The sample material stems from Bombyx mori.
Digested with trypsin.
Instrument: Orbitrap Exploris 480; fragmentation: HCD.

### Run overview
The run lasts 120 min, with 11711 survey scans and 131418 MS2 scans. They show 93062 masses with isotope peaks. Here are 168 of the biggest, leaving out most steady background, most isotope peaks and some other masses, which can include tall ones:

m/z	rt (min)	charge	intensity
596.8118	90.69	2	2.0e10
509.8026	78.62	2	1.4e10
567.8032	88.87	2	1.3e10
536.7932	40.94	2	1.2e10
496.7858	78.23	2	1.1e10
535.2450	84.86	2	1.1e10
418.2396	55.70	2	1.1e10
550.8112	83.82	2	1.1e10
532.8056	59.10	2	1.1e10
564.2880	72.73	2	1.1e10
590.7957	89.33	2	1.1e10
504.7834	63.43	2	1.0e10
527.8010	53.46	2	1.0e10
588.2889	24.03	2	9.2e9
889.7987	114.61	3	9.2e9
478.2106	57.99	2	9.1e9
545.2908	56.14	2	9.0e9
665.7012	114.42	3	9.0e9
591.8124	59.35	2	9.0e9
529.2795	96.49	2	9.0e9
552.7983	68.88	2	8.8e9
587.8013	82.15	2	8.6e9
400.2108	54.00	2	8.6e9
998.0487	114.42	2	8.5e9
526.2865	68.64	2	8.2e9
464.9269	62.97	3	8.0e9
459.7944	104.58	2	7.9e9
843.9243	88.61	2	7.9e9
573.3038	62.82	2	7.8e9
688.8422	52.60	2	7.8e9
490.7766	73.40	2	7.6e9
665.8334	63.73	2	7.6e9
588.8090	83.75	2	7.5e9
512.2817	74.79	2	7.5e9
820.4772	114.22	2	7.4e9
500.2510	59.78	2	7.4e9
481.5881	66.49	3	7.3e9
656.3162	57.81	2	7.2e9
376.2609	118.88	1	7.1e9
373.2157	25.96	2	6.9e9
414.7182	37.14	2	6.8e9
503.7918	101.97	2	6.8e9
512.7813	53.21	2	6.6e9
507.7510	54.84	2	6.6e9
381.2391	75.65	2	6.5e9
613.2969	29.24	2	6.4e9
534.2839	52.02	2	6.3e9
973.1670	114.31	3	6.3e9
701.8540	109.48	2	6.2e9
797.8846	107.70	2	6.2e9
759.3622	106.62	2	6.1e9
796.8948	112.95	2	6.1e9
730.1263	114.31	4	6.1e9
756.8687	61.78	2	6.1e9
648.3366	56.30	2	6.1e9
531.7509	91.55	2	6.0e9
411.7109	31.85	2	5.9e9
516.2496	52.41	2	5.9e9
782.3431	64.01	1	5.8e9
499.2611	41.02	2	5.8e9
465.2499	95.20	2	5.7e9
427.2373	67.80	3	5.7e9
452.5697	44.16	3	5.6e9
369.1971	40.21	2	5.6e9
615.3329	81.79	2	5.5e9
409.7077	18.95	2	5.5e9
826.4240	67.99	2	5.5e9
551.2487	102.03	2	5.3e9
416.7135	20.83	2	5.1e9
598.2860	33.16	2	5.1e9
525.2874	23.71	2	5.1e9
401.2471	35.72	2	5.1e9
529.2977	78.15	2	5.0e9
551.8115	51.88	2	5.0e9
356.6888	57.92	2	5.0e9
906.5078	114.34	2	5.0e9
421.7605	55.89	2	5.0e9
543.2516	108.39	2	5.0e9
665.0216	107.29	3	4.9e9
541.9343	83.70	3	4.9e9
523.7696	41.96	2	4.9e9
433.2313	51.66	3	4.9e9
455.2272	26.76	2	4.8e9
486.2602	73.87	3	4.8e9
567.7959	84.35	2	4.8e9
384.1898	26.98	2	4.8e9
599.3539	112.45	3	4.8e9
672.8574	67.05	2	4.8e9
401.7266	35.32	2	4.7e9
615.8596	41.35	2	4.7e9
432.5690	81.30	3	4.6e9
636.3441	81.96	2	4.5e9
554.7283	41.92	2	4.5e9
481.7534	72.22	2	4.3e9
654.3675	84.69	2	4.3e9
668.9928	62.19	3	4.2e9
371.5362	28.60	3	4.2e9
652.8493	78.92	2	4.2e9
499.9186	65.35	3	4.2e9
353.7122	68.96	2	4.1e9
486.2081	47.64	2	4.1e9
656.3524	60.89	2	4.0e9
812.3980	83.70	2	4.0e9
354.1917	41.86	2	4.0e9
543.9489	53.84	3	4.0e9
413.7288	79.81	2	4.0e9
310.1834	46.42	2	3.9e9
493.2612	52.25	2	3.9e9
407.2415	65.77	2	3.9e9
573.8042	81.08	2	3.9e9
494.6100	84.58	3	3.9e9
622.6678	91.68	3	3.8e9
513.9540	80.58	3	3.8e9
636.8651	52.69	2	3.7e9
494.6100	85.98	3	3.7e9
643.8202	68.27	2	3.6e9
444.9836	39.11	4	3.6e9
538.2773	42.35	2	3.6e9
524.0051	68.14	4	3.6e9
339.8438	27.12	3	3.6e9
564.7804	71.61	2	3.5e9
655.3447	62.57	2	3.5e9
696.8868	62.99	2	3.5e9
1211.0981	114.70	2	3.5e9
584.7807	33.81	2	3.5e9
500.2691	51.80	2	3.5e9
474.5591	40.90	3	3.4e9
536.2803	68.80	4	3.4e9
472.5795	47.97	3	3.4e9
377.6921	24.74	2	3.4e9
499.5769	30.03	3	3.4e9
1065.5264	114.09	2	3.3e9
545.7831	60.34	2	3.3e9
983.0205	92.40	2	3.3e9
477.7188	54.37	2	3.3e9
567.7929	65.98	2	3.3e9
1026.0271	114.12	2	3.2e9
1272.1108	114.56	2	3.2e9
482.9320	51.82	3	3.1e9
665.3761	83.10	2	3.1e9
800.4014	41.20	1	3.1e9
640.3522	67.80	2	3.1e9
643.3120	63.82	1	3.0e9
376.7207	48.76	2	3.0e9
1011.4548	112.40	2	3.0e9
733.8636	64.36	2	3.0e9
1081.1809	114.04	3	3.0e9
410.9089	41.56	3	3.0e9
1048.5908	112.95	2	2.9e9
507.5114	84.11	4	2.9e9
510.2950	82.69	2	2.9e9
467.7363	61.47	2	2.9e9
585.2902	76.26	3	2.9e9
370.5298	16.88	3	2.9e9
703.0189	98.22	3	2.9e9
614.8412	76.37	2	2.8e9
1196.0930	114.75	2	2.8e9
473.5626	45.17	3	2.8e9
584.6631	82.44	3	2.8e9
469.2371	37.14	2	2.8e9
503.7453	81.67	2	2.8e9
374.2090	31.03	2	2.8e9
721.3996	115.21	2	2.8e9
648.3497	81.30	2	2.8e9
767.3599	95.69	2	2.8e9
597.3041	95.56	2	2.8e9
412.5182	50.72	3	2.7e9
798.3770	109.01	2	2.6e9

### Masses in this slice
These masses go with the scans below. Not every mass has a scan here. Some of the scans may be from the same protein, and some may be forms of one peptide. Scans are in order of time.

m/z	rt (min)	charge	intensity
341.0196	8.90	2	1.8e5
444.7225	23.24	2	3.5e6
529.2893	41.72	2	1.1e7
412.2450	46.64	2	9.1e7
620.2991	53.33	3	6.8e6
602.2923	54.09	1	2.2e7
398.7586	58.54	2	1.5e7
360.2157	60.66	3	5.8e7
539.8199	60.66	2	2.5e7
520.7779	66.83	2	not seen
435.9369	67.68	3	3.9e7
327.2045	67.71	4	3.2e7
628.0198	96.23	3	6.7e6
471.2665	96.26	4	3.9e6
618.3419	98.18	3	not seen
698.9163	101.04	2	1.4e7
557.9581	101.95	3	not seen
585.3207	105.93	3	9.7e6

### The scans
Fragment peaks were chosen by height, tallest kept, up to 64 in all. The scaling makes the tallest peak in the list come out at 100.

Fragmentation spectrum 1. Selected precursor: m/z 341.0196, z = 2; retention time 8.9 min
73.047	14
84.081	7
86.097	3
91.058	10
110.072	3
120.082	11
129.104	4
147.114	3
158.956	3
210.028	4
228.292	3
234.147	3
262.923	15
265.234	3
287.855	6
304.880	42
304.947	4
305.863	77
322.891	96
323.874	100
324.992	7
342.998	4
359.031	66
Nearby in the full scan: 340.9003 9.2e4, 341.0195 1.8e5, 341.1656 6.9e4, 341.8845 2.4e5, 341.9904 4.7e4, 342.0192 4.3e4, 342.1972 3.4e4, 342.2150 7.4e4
Interpretation: unidentified

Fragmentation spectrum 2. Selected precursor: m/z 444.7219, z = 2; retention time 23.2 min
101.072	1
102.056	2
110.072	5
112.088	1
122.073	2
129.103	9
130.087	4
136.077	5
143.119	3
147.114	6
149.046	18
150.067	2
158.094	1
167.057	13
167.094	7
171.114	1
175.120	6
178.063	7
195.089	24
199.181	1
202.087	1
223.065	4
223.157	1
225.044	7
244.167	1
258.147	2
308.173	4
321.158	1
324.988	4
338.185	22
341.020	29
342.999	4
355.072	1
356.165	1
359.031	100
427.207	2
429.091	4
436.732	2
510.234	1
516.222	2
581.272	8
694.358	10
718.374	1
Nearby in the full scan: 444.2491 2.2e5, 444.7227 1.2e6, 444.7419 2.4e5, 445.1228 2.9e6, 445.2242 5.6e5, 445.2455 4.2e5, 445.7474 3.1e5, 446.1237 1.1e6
Interpretation: GHLAGDYR
Confidence in the match: high
Matched peaks:
H immonium	110.072
R-17 immonium	112.088
Y immonium	136.077
y1-17	158.094
a2	167.094
y1	175.120
b2	195.089
b3	308.173
y2-17	321.158
y2	338.185
y4	510.234
y5	581.272
y6	694.358

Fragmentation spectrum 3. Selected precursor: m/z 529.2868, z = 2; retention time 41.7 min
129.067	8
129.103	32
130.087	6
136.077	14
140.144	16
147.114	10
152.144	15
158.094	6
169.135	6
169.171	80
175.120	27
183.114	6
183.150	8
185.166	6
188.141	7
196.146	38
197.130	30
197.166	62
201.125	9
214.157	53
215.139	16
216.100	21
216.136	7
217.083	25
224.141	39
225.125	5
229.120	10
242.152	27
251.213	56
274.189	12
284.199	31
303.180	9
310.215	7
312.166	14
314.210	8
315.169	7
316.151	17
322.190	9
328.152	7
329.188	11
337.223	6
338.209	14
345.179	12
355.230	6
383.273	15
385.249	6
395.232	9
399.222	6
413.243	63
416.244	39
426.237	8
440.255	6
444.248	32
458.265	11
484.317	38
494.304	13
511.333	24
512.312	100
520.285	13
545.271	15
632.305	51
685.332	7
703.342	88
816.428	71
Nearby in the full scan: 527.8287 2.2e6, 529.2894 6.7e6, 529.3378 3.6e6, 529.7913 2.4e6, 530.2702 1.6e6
Interpretation: QLIASESPGR
Confidence in the match: high
Matched peaks:
y1-17	158.094
y1	175.120
a2	214.157
b2-18	224.141
b2-17	225.125
b2	242.152
y3-17	312.166
b3-18	337.223
b3-17	338.209
internal LIAS	385.249
parent-18^2+	520.285
y5	545.271
y6	632.305
y7-18	685.332
y7	703.342
y8	816.428

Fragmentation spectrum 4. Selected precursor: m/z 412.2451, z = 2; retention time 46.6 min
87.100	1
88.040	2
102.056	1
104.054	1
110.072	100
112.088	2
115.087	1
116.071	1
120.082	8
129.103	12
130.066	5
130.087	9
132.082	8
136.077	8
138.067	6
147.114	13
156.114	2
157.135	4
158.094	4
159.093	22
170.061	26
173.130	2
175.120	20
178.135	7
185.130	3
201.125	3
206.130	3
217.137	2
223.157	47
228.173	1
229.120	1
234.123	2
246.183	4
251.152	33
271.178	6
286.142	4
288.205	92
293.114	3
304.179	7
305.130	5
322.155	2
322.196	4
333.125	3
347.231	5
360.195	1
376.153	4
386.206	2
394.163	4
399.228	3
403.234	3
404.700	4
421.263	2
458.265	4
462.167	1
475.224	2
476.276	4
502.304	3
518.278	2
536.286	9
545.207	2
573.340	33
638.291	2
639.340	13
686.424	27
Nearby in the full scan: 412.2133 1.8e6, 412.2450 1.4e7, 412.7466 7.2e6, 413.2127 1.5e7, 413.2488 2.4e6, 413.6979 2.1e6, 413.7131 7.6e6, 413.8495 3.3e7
Interpretation: HLAVDIR
Confidence in the match: high
Matched peaks:
D immonium	88.040
H immonium	110.072
R-17 immonium	112.088
internal LA-28	157.135
y1-17	158.094
y1	175.120
internal LA	185.130
internal DI-28	201.125
a2	223.157
internal DI	229.120
b2	251.152
y2-17	271.178
internal AVD	286.142
y2	288.205
b3-18	304.179
y3-17	386.206
internal LAVD	399.228
y3	403.234
b4	421.263
y4	502.304
b5-18	518.278
b5	536.286
y5	573.340
y6	686.424

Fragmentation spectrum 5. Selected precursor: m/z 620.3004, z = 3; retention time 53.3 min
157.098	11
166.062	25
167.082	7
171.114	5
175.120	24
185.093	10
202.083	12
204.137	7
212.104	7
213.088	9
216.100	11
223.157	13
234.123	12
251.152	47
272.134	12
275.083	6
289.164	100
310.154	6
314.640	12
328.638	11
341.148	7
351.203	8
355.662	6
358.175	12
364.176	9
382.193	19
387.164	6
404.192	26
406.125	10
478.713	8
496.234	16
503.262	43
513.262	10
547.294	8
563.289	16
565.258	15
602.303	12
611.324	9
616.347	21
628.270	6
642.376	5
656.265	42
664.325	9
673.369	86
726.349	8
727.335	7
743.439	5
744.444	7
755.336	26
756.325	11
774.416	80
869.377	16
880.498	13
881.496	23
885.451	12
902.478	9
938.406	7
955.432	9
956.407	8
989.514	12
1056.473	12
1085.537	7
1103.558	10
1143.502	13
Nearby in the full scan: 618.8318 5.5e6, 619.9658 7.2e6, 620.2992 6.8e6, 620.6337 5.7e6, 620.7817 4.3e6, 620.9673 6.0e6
Interpretation: IHMNC[Carbamidomethyl]VNSQTGLVDNR with an M+1 precursor
Confidence in the match: high
Matched peaks:
internal GL	171.114
y1	175.120
internal NS	202.083
internal SQ	216.100
a2	223.157
b2	251.152
y2-17	272.134
internal NC[Carbamidomethyl]	275.083
y2	289.164
b5^2+	328.638
b3	382.193
y3-17	387.164
y3	404.192
internal MNC[Carbamidomethyl]	406.125
b8^2+	478.713
b4	496.234
y4	503.262
y5	616.347
a5	628.270
b5	656.265
y6	673.369
b6	755.336
y7	774.416
b7	869.377
y8-17	885.451
y8	902.478
b8-18	938.406
b8	956.407
y9	989.514
y10-18	1085.537
y10	1103.558

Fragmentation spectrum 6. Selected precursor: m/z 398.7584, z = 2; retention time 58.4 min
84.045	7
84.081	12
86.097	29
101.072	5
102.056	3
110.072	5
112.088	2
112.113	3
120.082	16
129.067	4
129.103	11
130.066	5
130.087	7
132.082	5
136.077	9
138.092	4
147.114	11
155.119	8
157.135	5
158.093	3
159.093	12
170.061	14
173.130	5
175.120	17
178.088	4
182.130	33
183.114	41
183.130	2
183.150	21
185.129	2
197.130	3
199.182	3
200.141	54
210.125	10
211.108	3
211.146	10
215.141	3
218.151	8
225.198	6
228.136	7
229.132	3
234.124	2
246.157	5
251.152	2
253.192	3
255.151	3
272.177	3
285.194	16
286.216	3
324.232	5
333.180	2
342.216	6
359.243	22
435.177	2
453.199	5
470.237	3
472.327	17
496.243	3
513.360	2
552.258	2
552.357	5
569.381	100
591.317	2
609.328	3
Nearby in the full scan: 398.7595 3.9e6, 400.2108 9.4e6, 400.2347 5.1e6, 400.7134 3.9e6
Interpretation: QVPILAR
Confidence in the match: high
Matched peaks:
Q-17 immonium	84.045
L/I immonium	86.097
a1	101.072
R-17 immonium	112.088
internal LA-28	157.135
y1-17	158.093
y1	175.120
internal PI-28	183.150
internal LA	185.129
internal VP	197.130
a2	200.141
b2-18	210.125
b2-17	211.108
internal PI	211.146
b2	228.136
y2-17	229.132
y2	246.157
y5^2+	285.194
internal PIL	324.232
y3-17	342.216
y3	359.243
y4	472.327
y5-17	552.357
y5	569.381

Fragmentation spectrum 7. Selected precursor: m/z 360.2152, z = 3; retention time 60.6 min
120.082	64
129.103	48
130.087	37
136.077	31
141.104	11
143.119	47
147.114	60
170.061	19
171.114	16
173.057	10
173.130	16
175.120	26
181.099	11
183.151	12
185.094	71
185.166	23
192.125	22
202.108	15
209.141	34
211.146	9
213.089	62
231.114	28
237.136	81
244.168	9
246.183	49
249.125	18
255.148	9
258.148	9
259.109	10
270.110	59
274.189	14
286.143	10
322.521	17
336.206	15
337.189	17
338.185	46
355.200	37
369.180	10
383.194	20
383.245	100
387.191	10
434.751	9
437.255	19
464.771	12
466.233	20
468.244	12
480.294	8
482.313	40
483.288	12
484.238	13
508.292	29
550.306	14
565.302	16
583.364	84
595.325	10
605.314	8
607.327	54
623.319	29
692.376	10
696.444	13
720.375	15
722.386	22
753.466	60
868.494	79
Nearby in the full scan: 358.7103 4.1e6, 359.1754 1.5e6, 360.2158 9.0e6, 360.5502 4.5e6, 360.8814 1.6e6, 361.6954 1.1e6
Interpretation: IPDGLTVHVK
Confidence in the match: high
Matched peaks:
y1-18	129.103
y1-17	130.087
y1	147.114
a2	183.151
y3^2+	192.125
b2	211.146
y2	246.183
internal PDG	270.110
internal DGL	286.143
y9^3+	322.521
internal VHV	336.206
internal TVH	338.185
a4	355.200
b4	383.194
y3	383.245
internal DGLT	387.191
y8^2+	434.751
internal TVHV	437.255
y4	482.313
y5	583.364
y6	696.444
y7	753.466
y8	868.494

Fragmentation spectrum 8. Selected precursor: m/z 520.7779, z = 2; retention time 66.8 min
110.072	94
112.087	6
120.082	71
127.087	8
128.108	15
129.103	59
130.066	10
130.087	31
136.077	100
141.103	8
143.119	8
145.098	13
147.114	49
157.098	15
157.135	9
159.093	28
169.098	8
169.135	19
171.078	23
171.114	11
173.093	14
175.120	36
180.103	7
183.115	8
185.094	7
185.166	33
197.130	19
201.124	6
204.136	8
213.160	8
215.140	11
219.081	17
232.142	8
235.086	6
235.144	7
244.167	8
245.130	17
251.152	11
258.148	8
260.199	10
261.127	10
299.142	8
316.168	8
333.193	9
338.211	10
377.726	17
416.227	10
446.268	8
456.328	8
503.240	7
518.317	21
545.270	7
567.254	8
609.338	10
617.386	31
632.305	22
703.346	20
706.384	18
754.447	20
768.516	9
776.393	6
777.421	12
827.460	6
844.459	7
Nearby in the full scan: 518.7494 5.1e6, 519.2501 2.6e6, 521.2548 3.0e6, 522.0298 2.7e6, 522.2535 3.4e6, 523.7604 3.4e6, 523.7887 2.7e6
Against scan 3, this peptide measures about 17.02 Da lighter. Shared peaks include that scan's y1, y5, y6 and y7.
Interpretation: [Gln->pyro-Glu]-QLIASESPGR
Confidence in the match: fairly high
Matched peaks:
R-17 immonium	112.087
y1	175.120
a2	197.130
y2	232.142
b3	338.211
y4	416.227
y5	545.270
y6	632.305
y7	703.346

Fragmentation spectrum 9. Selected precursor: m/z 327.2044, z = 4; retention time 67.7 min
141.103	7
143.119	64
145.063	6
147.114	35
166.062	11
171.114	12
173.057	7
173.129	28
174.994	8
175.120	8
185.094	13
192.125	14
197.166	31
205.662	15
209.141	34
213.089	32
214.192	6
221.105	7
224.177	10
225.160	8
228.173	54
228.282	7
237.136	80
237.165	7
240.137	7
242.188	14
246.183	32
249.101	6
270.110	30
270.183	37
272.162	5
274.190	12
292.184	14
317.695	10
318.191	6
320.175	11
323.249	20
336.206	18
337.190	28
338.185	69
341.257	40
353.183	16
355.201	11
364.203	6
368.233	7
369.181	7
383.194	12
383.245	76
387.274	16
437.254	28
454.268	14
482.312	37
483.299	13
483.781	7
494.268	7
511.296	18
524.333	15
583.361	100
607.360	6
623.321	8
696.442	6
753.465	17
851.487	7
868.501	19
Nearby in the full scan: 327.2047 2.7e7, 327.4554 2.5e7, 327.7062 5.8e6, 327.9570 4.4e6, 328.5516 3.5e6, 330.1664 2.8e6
Relative to scan 7, the neutral mass is about 227.16 Da heavier. Shared peaks include that scan's y2, y3, y3^2+, y4, y5, y6, y7 and y8.
Interpretation: VKIPDGLTVHVK
Confidence in the match: high
Matched peaks:
y1	147.114
y3^2+	192.125
b2	228.173
y2	246.183
internal PDG	270.110
internal GLT	272.162
y5^2+	292.184
internal TVH-18	320.175
b3-18	323.249
internal VHV	336.206
internal TVH	338.185
b3	341.257
y7-18^2+	368.233
internal IPDG	383.194
y3	383.245
internal TVHV	437.254
internal KIPD	454.268
y4	482.312
y5	583.361
y6	696.442
y7	753.465
y8	868.501

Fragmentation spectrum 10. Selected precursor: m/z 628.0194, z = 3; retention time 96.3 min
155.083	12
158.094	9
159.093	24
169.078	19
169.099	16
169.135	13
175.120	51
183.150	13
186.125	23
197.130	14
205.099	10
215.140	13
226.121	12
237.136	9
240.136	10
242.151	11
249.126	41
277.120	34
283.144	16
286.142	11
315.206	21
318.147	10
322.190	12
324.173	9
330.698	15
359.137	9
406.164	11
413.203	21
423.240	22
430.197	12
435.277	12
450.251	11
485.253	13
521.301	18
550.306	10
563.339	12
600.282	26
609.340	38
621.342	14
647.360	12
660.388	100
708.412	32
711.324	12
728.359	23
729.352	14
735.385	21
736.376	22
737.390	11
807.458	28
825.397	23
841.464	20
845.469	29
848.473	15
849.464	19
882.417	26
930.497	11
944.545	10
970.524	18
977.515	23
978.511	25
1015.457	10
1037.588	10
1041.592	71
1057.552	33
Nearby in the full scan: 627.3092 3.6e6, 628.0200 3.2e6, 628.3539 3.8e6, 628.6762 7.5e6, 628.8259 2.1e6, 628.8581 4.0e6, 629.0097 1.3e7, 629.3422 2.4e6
Interpretation: KQWDGLIPVHVSYLAR
Confidence in the match: fairly high
Matched peaks:
y1-17	158.094
W immonium	159.093
y1	175.120
b2-17	240.136
internal DGL	286.142
internal WDG	359.137
y7^2+	423.240
y9^2+	521.301
y5	609.340
y6	708.412
b7	841.464
y7	845.469
y8	944.545
b9	1037.588
y9	1041.592

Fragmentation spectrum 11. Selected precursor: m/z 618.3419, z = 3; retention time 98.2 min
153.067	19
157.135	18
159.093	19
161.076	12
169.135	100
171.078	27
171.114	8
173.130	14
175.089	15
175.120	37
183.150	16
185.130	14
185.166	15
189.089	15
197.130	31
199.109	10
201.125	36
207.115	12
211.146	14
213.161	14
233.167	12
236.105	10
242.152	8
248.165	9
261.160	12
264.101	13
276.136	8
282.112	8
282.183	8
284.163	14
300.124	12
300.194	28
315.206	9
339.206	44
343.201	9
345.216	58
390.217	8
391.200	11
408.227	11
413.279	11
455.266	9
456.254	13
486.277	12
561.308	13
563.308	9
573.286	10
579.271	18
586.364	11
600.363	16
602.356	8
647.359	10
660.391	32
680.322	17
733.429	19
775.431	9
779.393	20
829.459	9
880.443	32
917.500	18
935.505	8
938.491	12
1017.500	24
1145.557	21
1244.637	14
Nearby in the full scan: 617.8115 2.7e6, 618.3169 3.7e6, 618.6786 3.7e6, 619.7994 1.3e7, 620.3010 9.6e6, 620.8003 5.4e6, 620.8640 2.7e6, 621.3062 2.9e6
Interpretation: PVSLVIVQHTVTPFC[Carbamidomethyl]R
Confidence in the match: high
Matched peaks:
a2	169.135
y1	175.120
b2	197.130
internal VSL-18	282.183
b3	284.163
internal VSL	300.194
internal SLVI	413.279
y9^2+	573.286
y4	579.271
y5	680.322
y6	779.393
y7	880.443
y8	1017.500
y9	1145.557
y10	1244.637

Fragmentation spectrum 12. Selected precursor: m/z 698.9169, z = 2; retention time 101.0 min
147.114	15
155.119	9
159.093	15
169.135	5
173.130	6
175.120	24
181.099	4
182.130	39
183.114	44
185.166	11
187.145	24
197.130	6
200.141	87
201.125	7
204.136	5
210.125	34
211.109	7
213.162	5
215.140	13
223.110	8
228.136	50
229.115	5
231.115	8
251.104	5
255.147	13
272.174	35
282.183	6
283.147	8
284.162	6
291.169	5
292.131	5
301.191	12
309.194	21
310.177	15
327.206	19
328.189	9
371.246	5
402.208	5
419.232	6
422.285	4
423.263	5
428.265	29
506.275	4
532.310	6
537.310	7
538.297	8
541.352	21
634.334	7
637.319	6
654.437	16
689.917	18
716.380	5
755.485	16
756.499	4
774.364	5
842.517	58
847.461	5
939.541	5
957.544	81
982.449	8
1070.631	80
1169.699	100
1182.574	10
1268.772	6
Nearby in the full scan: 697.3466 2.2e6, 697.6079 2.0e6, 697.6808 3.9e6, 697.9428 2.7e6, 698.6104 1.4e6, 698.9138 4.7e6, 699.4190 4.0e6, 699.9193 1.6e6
Interpretation: QVVLDSTLLGVPR
Confidence in the match: high
Matched peaks:
internal VP-28	169.135
y1	175.120
internal VL-28	185.166
internal TL-28	187.145
internal VP	197.130
a2	200.141
b2-18	210.125
b2-17	211.109
internal VL	213.162
internal TL	215.140
b2	228.136
y2-17	255.147
y2	272.174
b3-18	309.194
b3-17	310.177
b3	327.206
internal VLD	328.189
y3	371.246
b4-17	423.263
y4	428.265
b5-18	537.310
b5-17	538.297
y5	541.352
y6	654.437
parent-18^2+	689.917
y7	755.485
y8	842.517
y9-18	939.541
y9	957.544
y10	1070.631
y11	1169.699
y12	1268.772

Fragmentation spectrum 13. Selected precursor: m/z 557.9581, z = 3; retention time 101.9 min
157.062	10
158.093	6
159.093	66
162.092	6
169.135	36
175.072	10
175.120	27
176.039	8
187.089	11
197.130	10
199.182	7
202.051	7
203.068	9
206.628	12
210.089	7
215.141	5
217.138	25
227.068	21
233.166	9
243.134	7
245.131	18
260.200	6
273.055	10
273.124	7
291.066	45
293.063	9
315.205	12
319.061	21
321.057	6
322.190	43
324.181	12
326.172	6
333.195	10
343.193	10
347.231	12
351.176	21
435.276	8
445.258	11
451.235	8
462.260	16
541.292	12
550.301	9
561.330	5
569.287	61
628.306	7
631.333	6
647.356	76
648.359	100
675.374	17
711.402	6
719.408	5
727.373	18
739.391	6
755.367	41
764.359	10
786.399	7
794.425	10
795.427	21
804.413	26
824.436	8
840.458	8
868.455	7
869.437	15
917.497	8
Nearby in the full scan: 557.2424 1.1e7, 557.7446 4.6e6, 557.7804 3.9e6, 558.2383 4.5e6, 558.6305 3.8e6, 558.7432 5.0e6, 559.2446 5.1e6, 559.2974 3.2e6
Interpretation: RWPEWLENVDSIK
Confidence in the match: high
Matched peaks:
W immonium	159.093
y2	260.200
b2	343.193
y3	347.231
y4	462.260
a4	541.292
y5	561.330
b4	569.287
y6	675.374
a5	727.373
b5	755.367
y7-18	786.399
y7	804.413
a6	840.458
b6	868.455
y8	917.497

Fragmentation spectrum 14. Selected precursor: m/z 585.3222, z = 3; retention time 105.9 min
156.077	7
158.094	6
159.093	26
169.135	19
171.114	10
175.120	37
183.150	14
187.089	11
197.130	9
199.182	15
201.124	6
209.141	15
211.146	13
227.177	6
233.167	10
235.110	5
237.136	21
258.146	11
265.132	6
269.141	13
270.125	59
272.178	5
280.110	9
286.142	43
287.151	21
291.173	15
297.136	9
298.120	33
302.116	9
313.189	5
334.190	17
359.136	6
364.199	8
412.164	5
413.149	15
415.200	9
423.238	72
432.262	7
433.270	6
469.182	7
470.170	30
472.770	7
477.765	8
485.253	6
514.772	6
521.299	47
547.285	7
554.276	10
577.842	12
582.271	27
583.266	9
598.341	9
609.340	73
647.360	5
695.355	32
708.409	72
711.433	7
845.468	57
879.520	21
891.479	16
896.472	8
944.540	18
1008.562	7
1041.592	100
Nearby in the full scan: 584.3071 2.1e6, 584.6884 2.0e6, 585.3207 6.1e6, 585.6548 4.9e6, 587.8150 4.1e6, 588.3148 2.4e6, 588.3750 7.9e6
Relative to scan 10, the neutral mass is about 128.09 Da lighter. Shared peaks include that scan's y1, y5, y6, y7, y7^2+, y8, y9 and y9^2+.
Interpretation: QWDGLIPVHVSYLAR
Confidence in the match: high
Matched peaks:
y1-17	158.094
W immonium	159.093
internal PV-28	169.135
internal GL	171.114
y1	175.120
internal IP-28	183.150
internal PV	197.130
internal LI-28	199.182
internal VH-28	209.141
internal IP	211.146
internal LI	227.177
internal VH	237.136
internal DGL	286.142
a2	287.151
b2-18	297.136
b2-17	298.120
internal WD	302.116
internal PVH	334.190
internal WDG	359.136
b3-18	412.164
b3-17	413.149
y7^2+	423.238
b4-18	469.182
b4-17	470.170
y8^2+	472.770
b9-18^2+	514.772
y9^2+	521.299
y10^2+	577.842
b5-18	582.271
y5	609.340
b6-18	695.355
y6	708.409
y7	845.468
b8-18	891.479
y8	944.540
y9	1041.592

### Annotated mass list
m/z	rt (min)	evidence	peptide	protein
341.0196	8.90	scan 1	unlabelled	-
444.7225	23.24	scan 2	GHLAGDYR	Peptidoglycan recognition protein (Q9XTN0)
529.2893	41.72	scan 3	QLIASESPGR	Peptidoglycan recognition protein (Q9XTN0)
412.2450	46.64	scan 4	HLAVDIR	RpL9
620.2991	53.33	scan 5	IHMNC[Carbamidomethyl]VNSQTGLVDNR with an M+1 precursor	UBC core domain-containing protein (A0A8R1WNF7)
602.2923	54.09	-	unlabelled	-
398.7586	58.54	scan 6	QVPILAR	UBC core domain-containing protein (A0A8R1WNF7)
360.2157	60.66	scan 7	IPDGLTVHVK	RpL9
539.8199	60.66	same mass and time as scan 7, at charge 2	IPDGLTVHVK	RpL9
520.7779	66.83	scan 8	[Gln->pyro-Glu]-QLIASESPGR	Peptidoglycan recognition protein (Q9XTN0)
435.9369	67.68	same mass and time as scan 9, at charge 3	VKIPDGLTVHVK	RpL9
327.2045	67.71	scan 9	VKIPDGLTVHVK	RpL9
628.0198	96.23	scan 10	KQWDGLIPVHVSYLAR	Peptidoglycan recognition protein (Q9XTN0)
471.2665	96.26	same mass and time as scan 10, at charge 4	KQWDGLIPVHVSYLAR	Peptidoglycan recognition protein (Q9XTN0)
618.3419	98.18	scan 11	PVSLVIVQHTVTPFC[Carbamidomethyl]R	Peptidoglycan recognition protein (Q9XTN0)
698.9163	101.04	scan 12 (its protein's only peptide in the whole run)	QVVLDSTLLGVPR	C3H1-type domain-containing protein (A0A8R2AMY3) (rests on one peptide)
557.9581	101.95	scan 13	RWPEWLENVDSIK	Peptidoglycan recognition protein (Q9XTN0)
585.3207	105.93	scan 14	QWDGLIPVHVSYLAR	Peptidoglycan recognition protein (Q9XTN0)

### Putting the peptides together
- Scans 2, 3, 8, 10, 11, 13 and 14: 6 peptides of Peptidoglycan recognition protein (Q9XTN0). These scans cover residues 31-62, 152-159, 165-174 and 182-194 of its 196 residues.
- Scans 4, 7 and 9: 3 peptides of Large ribosomal subunit protein uL6 (RpL9, Q5UAT1). These scans cover residues 10-21 and 40-46 of its 190 residues.
- Scans 5 and 6: 2 peptides of UBC core domain-containing protein (101743376, A0A8R1WNF7). These scans cover residues 87-109 of its 144 residues.